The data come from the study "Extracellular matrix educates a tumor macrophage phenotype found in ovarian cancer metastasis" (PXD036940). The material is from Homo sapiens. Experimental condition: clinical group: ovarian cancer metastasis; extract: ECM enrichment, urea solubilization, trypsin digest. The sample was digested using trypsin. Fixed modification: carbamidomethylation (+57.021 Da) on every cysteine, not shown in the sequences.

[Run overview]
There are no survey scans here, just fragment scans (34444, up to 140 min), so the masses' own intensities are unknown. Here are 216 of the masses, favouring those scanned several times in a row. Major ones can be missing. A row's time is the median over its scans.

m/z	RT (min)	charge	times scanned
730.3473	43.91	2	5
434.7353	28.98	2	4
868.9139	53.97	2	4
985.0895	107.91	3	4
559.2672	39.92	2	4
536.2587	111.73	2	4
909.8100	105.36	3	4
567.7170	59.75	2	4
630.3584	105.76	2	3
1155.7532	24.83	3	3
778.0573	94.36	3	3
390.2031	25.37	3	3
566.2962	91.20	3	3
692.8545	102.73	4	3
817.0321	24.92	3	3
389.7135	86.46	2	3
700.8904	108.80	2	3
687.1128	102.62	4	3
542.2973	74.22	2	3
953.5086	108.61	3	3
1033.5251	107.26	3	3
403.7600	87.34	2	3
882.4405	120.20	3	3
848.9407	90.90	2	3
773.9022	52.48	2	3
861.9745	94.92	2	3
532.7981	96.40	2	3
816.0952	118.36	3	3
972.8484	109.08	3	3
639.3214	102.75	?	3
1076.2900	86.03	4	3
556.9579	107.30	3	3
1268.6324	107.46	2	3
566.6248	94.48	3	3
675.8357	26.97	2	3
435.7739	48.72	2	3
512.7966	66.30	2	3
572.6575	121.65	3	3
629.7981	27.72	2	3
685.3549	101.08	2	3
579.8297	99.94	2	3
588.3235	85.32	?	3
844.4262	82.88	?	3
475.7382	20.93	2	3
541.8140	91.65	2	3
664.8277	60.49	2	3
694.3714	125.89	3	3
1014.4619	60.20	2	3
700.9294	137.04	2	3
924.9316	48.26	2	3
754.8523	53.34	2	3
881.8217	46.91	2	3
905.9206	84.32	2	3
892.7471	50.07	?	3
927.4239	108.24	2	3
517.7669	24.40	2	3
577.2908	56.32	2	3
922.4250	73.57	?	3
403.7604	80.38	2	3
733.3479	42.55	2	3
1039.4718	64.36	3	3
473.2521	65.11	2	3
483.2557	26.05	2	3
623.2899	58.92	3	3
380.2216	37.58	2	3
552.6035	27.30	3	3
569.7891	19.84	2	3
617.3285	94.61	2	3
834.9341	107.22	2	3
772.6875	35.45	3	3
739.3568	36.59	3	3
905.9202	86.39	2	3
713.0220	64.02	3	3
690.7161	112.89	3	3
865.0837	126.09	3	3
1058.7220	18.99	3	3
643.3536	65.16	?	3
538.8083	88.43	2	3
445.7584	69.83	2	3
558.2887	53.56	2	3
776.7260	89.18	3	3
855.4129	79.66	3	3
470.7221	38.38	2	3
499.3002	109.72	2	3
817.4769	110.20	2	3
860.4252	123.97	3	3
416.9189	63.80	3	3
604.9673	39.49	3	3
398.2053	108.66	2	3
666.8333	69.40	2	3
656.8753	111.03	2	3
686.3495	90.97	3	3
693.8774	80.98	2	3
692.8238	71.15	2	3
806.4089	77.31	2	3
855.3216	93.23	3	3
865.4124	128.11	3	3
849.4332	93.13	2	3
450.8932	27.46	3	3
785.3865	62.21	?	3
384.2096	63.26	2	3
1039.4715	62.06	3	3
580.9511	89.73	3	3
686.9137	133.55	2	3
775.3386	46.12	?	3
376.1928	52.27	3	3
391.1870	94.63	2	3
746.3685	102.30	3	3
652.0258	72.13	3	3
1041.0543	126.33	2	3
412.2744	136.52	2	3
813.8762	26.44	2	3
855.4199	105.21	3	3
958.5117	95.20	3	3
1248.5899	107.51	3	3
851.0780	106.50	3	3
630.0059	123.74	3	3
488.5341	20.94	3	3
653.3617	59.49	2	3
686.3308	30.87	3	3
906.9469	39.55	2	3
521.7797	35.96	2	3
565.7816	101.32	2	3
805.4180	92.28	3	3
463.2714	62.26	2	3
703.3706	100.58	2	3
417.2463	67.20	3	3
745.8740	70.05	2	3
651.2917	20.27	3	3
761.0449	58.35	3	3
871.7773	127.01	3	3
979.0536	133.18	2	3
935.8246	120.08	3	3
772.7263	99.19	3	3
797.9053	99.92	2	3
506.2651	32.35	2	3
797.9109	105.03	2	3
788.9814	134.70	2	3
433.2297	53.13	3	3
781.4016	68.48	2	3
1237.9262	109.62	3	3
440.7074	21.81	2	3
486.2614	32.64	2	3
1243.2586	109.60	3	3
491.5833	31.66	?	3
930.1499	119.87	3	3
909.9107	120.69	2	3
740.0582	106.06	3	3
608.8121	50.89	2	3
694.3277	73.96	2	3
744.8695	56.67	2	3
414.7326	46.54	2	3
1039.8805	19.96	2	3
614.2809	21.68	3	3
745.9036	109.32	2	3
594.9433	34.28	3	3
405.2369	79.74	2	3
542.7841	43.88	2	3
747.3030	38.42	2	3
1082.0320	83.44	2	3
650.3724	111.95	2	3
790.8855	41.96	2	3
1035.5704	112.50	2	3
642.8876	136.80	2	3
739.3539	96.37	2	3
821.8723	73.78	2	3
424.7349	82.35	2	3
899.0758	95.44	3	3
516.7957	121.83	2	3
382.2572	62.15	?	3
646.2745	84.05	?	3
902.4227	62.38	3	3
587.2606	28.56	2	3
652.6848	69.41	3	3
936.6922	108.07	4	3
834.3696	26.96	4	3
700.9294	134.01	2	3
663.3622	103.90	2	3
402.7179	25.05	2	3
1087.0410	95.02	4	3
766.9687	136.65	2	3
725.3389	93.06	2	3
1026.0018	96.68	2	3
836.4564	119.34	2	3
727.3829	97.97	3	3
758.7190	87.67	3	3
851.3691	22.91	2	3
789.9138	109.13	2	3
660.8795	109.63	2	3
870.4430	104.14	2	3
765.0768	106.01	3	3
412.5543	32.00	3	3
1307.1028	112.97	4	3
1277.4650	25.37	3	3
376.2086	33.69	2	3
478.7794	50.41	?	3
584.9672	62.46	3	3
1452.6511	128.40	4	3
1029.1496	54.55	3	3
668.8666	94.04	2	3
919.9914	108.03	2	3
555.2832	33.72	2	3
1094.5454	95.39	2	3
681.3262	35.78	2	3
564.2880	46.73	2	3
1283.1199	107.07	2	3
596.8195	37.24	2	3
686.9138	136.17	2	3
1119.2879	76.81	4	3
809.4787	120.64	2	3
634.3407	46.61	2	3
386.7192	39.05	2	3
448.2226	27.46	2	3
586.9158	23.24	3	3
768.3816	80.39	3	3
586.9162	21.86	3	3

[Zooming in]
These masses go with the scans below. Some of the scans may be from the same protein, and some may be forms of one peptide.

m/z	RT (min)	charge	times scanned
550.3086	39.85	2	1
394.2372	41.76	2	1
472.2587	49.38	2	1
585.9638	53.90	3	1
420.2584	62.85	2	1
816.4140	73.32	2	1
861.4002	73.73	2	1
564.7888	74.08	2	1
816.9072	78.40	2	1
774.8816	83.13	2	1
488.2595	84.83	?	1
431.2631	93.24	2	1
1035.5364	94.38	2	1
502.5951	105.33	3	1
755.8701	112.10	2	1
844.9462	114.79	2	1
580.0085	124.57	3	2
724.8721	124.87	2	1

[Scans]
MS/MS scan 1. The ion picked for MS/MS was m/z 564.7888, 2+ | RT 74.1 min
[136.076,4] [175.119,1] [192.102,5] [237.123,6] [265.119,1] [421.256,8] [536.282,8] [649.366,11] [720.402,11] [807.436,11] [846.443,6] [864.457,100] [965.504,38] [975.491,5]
Suggested sequence: YTGSALDFVR
Match confidence: 0.99
What each peak is:
imm(Y): 136.076
y1: 175.119
a2: 237.123
b2: 265.119
y3: 421.256
y4: 536.282
y5: 649.366
y6: 720.402
y7: 807.436
y8-H2O: 846.443
y8: 864.457
y9: 965.504

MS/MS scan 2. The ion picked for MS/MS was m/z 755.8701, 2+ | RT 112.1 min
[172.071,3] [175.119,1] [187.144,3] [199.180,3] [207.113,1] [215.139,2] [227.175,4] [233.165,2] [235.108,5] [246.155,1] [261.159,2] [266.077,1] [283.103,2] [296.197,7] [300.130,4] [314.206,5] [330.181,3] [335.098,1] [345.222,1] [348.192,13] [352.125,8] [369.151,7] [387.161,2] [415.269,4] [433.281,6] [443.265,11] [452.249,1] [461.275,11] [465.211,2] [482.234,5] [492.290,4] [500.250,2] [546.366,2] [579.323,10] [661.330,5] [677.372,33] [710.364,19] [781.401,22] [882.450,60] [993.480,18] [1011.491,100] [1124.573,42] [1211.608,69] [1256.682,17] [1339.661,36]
Suggested sequence: [+43.0058]-QQSLETAMSFVAR
Match confidence: 0.85
Alternative assignments: something unlisted (confidence 0.15)
What each peak is:
b1: 172.071
y1: 175.119
SF-CO internal: 207.113
SF internal: 235.108
y2: 246.155
b2-NH3: 283.103
b2: 300.130
y3: 345.222
b3-H2O: 369.151
b3: 387.161
b4-H2O: 482.234
y4: 492.290
b4: 500.250
y5: 579.323
y12-H2O^2: 661.330
y6: 710.364
y7: 781.401
y8: 882.450
y9-H2O: 993.480
y9: 1011.491
y10: 1124.573
y11: 1211.608
y12: 1339.661

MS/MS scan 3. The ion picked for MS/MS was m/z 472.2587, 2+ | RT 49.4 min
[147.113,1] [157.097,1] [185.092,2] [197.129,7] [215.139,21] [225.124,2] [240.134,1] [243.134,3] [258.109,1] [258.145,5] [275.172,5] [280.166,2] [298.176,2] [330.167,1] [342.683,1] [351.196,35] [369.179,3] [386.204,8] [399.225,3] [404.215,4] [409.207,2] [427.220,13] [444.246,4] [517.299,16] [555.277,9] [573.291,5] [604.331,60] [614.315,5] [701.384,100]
Suggested sequence: ELPSLEQK
Match confidence: 0.99
What each peak is:
y1: 147.113
PS-CO internal: 157.097
PS internal: 185.092
a2: 215.139
b2-H2O: 225.124
b2: 243.134
EQ internal: 258.109
y2-NH3: 258.145
y2: 275.172
LPS-H2O internal: 280.166
LPS internal: 298.176
SLE internal: 330.167
y6-NH3^2: 342.683
y6^2: 351.196
y3-H2O: 386.204
y7-NH3^2: 399.225
y3: 404.215
b4-H2O: 409.207
b4: 427.220
y4: 517.299
PSLEQ internal: 555.277
y5: 604.331
y6: 701.384

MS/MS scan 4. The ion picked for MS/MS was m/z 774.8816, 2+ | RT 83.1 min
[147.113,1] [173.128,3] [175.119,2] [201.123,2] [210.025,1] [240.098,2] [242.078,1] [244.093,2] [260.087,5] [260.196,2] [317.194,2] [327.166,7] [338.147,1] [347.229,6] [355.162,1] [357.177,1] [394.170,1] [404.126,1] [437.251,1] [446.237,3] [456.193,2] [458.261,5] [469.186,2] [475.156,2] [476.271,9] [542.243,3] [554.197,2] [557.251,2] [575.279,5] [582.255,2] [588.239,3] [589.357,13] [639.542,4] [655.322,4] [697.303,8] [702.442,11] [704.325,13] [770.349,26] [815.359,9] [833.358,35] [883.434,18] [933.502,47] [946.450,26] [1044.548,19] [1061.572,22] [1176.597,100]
Suggested sequence: GDSIDQCALIQ[+0.9840]SIK
Match confidence: 0.99
What each peak is:
y1: 147.113
SI-CO internal: 173.128
SI internal: 201.123
b3-H2O: 242.078
DQ internal: 244.093
b3: 260.087
y2: 260.196
y3: 347.229
b4-H2O: 355.162
IDQ internal: 357.177
DQC internal: 404.126
y4-H2O: 458.261
y4: 476.271
y5: 589.357
y6: 702.442
y8: 933.502
y9-NH3: 1044.548
y9: 1061.572
y10: 1176.597

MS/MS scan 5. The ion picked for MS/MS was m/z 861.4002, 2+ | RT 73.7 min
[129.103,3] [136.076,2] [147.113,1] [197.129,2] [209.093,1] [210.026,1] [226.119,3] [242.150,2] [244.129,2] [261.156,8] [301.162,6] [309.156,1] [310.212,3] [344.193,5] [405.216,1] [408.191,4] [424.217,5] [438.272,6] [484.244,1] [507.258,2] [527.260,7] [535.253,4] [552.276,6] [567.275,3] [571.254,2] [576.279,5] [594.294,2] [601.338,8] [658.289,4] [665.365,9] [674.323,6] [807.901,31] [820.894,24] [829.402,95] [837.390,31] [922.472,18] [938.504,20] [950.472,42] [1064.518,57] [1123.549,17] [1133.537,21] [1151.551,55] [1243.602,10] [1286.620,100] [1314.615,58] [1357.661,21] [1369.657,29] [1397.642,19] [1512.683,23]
Suggested sequence: [+43.0058]-TRPEFYLNSYM[+15.9949]NK
Match confidence: 0.80
Alternative assignments: something unlisted (confidence 0.20)
What each peak is:
y1-H2O: 129.103
imm(Y): 136.076
y1: 147.113
y2-NH3: 244.129
y2: 261.156
b2: 301.162
y3-CH4SO: 344.193
y3: 408.191
y4-CH4SO: 507.258
b4: 527.260
b9-H2O^2: 567.275
y4: 571.254
b9^2: 576.279
y5: 658.289
b5: 674.323
parent-CH4SO^2: 829.402
b6: 837.390
b7: 950.472
b8: 1064.518
a9: 1123.549
b9-H2O: 1133.537
b9: 1151.551
a10: 1286.620
b10: 1314.615
b11-CH4SO: 1397.642

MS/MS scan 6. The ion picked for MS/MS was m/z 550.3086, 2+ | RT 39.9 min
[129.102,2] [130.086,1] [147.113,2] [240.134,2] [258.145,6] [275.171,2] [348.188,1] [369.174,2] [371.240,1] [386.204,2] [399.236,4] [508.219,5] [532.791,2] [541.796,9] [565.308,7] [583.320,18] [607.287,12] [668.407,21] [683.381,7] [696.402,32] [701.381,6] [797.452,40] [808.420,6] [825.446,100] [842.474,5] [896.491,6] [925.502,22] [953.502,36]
Against scan 3, this peptide measures about 156.10 Da heavier. Recurring here: that scan's y1, y2 and y6. Moved by the same mass: scan 3's b2 to 399.236 (b3 here), b4 to 583.320 (b5 here).
Suggested sequence: RELPSLEQK
Match confidence: 0.99
What each peak is:
y1-H2O: 129.102
y1-NH3: 130.086
y1: 147.113
b4-NH3^2: 240.134
y2-NH3: 258.145
y2: 275.171
a3: 371.240
y3-H2O: 386.204
b3: 399.236
parent-NH3^2: 541.796
b5-H2O: 565.308
b5: 583.320
a6: 668.407
b6: 696.402
y6: 701.381
a7: 797.452
b7-NH3: 808.420
b7: 825.446
y8-H2O: 925.502
b8: 953.502

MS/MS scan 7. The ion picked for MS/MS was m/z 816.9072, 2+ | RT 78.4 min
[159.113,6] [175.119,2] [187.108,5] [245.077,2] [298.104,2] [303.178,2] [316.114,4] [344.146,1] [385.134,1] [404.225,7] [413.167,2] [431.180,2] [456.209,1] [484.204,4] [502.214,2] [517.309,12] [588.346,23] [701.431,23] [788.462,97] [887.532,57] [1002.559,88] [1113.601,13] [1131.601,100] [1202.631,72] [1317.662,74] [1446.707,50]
Suggested sequence: SVEDAQ[+0.9840]DVSLALTQR
Match confidence: 0.99
What each peak is:
a2: 159.113
y1: 175.119
b2: 187.108
ED internal: 245.077
EDA-H2O internal: 298.104
y2: 303.178
EDA internal: 316.114
VED internal: 344.146
y3: 404.225
b4-H2O: 413.167
b4: 431.180
b5-H2O: 484.204
b5: 502.214
y4: 517.309
y5: 588.346
y6: 701.431
y7: 788.462
y8: 887.532
y9: 1002.559
y10: 1131.601
y11: 1202.631
y12: 1317.662
y13: 1446.707

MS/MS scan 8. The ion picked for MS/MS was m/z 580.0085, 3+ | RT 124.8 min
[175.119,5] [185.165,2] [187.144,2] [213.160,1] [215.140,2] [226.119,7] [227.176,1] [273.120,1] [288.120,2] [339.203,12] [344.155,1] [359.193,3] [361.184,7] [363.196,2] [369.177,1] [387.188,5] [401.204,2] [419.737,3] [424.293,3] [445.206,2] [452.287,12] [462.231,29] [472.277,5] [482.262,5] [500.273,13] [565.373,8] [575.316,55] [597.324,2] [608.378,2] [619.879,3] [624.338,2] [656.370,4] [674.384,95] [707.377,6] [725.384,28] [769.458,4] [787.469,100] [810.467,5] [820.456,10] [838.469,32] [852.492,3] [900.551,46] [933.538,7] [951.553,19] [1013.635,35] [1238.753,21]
Suggested sequence: ITEGVPQLLIVLTADR
Match confidence: 0.99
What each peak is:
y1: 175.119
IV-CO internal: 185.165
a2: 187.144
IV internal: 213.160
b2: 215.140
PQ internal: 226.119
LL internal: 227.176
y2-NH3: 273.120
TEG internal: 288.120
PQL internal: 339.203
y3-NH3: 344.155
y3: 361.184
TEGV internal: 387.188
b4: 401.204
y4-NH3: 445.206
PQLL internal: 452.287
y4: 462.231
a5: 472.277
b5-H2O: 482.262
b5: 500.273
PQLLI internal: 565.373
y5: 575.316
b6: 597.324
y11^2: 619.879
y6-H2O: 656.370
y6: 674.384
b7-H2O: 707.377
b7: 725.384
y7-H2O: 769.458
y7: 787.469
b8-H2O: 820.456
b8: 838.469
y8: 900.551
b9-H2O: 933.538
b9: 951.553
y9: 1013.635
y11: 1238.753

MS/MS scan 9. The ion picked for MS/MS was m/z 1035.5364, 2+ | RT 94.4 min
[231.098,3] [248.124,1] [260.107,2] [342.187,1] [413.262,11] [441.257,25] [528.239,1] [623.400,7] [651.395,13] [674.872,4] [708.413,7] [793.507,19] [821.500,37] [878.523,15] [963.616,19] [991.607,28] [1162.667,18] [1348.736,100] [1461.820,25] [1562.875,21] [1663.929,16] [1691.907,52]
Suggested sequence: RGGAVPIGIGIGNADITEMQT
Match confidence: 0.99
What each peak is:
y2-NH3: 231.098
y2: 248.124
MQ internal: 260.107
b4: 342.187
a5: 413.262
b5: 441.257
a7: 623.400
b7: 651.395
b15^2: 674.872
b8: 708.413
a9: 793.507
b9: 821.500
b10: 878.523
a11: 963.616
b11: 991.607
b13: 1162.667
b15: 1348.736
b16: 1461.820
b17: 1562.875
b18: 1691.907

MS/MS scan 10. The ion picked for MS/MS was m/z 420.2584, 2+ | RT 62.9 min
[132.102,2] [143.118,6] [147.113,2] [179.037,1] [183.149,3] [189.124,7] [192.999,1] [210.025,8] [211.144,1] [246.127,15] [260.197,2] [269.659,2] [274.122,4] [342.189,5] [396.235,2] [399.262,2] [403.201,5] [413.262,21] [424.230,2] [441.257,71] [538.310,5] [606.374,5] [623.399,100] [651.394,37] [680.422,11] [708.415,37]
Against scan 9, the neutral mass is about 1230.56 Da lighter. Shared peaks include that scan's b4, b5, b7 and b8.
Suggested sequence: RGGAVPIGI
Match confidence: 0.99
What each peak is:
y1: 132.102
PI-CO internal: 183.149
y2: 189.124
PI internal: 211.144
b6^2: 269.659
b4: 342.189
y4: 399.262
a5: 413.262
b5-NH3: 424.230
b5: 441.257
b6: 538.310
a7: 623.399
b7: 651.394
a8: 680.422
b8: 708.415

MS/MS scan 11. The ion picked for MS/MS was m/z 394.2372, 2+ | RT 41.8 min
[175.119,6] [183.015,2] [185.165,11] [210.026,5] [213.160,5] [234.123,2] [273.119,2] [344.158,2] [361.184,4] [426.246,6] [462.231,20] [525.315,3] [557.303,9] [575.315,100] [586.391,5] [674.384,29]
Compared with scan 8, the neutral mass is about 950.54 Da lighter. The peaks in common include scan 8's y1, y3, y4, y5 and y6.
Suggested sequence: IVLTADR
Match confidence: 0.99
What each peak is:
y1: 175.119
a2: 185.165
b2: 213.160
y2-NH3: 273.119
y3-NH3: 344.158
y3: 361.184
y4: 462.231
y5-H2O: 557.303
y5: 575.315
y6: 674.384

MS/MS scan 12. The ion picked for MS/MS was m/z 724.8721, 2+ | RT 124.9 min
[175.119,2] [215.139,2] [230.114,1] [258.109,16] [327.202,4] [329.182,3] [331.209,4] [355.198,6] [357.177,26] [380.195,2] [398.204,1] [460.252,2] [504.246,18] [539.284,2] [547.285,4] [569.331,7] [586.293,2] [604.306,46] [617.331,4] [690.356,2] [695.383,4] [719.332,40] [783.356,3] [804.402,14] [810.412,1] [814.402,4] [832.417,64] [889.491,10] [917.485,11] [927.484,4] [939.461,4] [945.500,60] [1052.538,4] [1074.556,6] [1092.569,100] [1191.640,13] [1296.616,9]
Suggested sequence: [+43.0058]-DVVFLLDGSEGVR
Match confidence: 0.85
Alternative assignments: something unlisted (confidence 0.15)
What each peak is:
y1: 175.119
a2: 230.114
b2: 258.109
a3: 329.182
y3: 331.209
b3: 357.177
y4: 460.252
b4: 504.246
y5: 547.285
y6-H2O: 586.293
y6: 604.306
b5: 617.331
y7: 719.332
y8-H2O: 814.402
y8: 832.417
y9-H2O: 927.484
y9: 945.500
y10-H2O: 1074.556
y10: 1092.569
y11: 1191.640

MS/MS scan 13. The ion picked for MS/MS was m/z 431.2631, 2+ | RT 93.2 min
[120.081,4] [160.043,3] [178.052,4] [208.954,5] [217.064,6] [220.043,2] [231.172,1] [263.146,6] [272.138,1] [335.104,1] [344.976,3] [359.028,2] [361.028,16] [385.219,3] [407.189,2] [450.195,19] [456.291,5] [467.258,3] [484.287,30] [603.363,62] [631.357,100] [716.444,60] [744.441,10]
Suggested sequence: RDIVFLV
Match confidence: 0.98
What each peak is:
imm(F): 120.081
y2: 231.172
b2: 272.138
b3: 385.219
a4: 456.291
b4-NH3: 467.258
b4: 484.287
a5: 603.363
b5: 631.357
a6: 716.444
b6: 744.441

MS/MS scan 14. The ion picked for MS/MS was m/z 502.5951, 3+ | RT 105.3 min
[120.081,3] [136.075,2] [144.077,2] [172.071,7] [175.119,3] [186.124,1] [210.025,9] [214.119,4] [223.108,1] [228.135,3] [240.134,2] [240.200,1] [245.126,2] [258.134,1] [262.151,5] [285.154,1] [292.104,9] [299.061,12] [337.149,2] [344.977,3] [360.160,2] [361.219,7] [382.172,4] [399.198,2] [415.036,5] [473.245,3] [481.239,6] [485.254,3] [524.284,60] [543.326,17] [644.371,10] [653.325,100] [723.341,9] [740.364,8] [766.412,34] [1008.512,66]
Suggested sequence: [+43.0058]-QINVGNALEYVSR
Match confidence: 0.80
Alternative assignments: something unlisted (confidence 0.20)
What each peak is:
imm(Y): 136.075
a1: 144.077
b1: 172.071
y1: 175.119
NV-CO internal: 186.124
NV internal: 214.119
IN internal: 228.135
y2-NH3: 245.126
y2: 262.151
b2: 285.154
y3: 361.219
b3-NH3: 382.172
b3: 399.198
b4-NH3: 481.239
y4: 524.284
y5: 653.325
b7-NH3: 723.341
b7: 740.364
y6: 766.412
y9: 1008.512

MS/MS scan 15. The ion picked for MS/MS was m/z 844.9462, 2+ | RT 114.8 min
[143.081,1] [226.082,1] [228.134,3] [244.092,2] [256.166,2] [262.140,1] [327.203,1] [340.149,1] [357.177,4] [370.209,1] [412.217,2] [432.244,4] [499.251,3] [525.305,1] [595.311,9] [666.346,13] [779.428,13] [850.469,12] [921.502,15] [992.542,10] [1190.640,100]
Suggested sequence: [+43.0058]-VINEPTAAALAYGLDK
Match confidence: 0.85
Alternative assignments: something unlisted (confidence 0.15)
What each peak is:
b1: 143.081
NE-H2O internal: 226.082
IN internal: 228.134
NE internal: 244.092
b2: 256.166
y2: 262.140
AAAL internal: 327.203
INE internal: 357.177
b3: 370.209
PTAAA internal: 412.217
y4: 432.244
b4: 499.251
PTAAAL internal: 525.305
y5: 595.311
y6: 666.346
y7: 779.428
y8: 850.469
y9: 921.502
y10: 992.542
y12: 1190.640

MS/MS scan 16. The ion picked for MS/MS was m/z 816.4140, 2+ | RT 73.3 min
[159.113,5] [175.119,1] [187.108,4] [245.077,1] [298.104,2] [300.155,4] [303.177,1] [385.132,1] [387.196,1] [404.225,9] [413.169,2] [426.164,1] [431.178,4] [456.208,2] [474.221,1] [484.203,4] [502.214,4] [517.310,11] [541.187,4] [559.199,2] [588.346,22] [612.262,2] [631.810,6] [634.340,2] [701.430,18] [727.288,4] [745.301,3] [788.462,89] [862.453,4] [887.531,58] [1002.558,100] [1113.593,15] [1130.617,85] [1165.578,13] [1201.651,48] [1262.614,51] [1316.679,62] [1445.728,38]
Against scan 7, the neutral mass is about 0.99 Da lighter. Recurring here: scan 7's y2, y3, y4, y5, y6, y7, y8 and y9. Moved by the same mass: scan 7's y10 to 1130.617, y11 to 1201.651, y12 to 1316.679, y13 to 1445.728.
Suggested sequence: SVEDAQDVSLALTQR
Match confidence: 0.99
What each peak is:
a2: 159.113
y1: 175.119
b2: 187.108
ED internal: 245.077
y2: 303.177
y3-NH3: 387.196
y3: 404.225
b4-H2O: 413.169
b4: 431.178
a5: 474.221
b5-H2O: 484.203
b5: 502.214
y4: 517.310
y5: 588.346
b6-H2O: 612.262
y6: 701.430
b7-H2O: 727.288
b7: 745.301
y7: 788.462
y8: 887.531
y9: 1002.558
y10-NH3: 1113.593
y10: 1130.617
y11: 1201.651
y12: 1316.679
y13: 1445.728

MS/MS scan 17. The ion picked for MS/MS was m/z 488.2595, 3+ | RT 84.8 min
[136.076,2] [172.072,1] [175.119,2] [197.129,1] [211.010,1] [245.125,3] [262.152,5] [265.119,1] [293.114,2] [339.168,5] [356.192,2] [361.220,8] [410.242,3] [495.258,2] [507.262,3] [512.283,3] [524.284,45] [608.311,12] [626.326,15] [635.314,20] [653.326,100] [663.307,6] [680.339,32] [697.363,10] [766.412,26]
Suggested sequence: QINVGNALEYVSR
Match confidence: 0.99
What each peak is:
imm(Y): 136.076
GN internal: 172.072
y1: 175.119
y2-NH3: 245.125
y2: 262.152
EY-CO internal: 265.119
EY internal: 293.114
b3-NH3: 339.168
b3: 356.192
y3: 361.220
b5-NH3: 495.258
y4-NH3: 507.262
b5: 512.283
y4: 524.284
b6-H2O: 608.311
b6: 626.326
y5-H2O: 635.314
y5: 653.326
b7-NH3: 680.339
b7: 697.363
y6: 766.412

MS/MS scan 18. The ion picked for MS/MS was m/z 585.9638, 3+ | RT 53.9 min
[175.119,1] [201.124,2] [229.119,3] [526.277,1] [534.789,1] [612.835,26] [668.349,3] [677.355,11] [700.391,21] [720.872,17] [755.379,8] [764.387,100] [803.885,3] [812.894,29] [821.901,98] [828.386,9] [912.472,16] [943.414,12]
Suggested sequence: IDSSEGVRPDGFAHIR
Match confidence: 0.99
What each peak is:
y1: 175.119
a2: 201.124
b2: 229.119
y9-NH3^2: 526.277
y9^2: 534.789
y11^2: 612.835
y12-H2O^2: 668.349
y12^2: 677.355
y6: 700.391
y13^2: 720.872
y14-H2O^2: 755.379
y14^2: 764.387
y15-H2O^2: 812.894
y15^2: 821.901
y8: 912.472

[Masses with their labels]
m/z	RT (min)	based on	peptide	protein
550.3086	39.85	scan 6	RELPSLEQK	COL6A3
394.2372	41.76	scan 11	IVLTADR	COL6A3
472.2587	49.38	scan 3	ELPSLEQK	COL6A3
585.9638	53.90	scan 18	IDSSEGVRPDGFAHIR	COL6A3
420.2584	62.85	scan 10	RGGAVPIGI	COL6A3
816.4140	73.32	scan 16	SVEDAQDVSLALTQR	COL6A3
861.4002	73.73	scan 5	[+43.0058]-TRPEFYLNSYM[+15.9949]NK (uncertain)	COL6A3, if the peptide is right
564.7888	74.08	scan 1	YTGSALDFVR	COL6A3
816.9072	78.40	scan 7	SVEDAQ[+0.9840]DVSLALTQR	COL6A3
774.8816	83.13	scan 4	GDSIDQCALIQ[+0.9840]SIK	COL6A3
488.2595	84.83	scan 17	QINVGNALEYVSR	COL6A3
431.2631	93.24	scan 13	RDIVFLV	COL6A3
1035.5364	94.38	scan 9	RGGAVPIGIGIGNADITEMQT	COL6A3
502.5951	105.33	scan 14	[+43.0058]-QINVGNALEYVSR (uncertain)	COL6A3, if the peptide is right
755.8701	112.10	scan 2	[+43.0058]-QQSLETAMSFVAR	COL6A3
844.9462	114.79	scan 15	[+43.0058]-VINEPTAAALAYGLDK	HSPA9
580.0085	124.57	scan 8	ITEGVPQLLIVLTADR	COL6A3
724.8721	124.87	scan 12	[+43.0058]-DVVFLLDGSEGVR	COL6A3

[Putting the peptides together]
- Scans 1, 2, 3, 4, 6, 7, 8, 9, 10, 11, 12, 13, 16, 17 and 18: 14 peptides of Collagen alpha-3(VI) chain (COL6A3, P12111). These scans cover residues 444-450, 524-533, 1029-1041, 1128-1143, 1157-1177, 1309-1321, 1395-1403, 1441-1456, 1755-1769, 2371-2384 and 2484-2496 of its 3177 residues. Scans 5 and 14 may belong here too.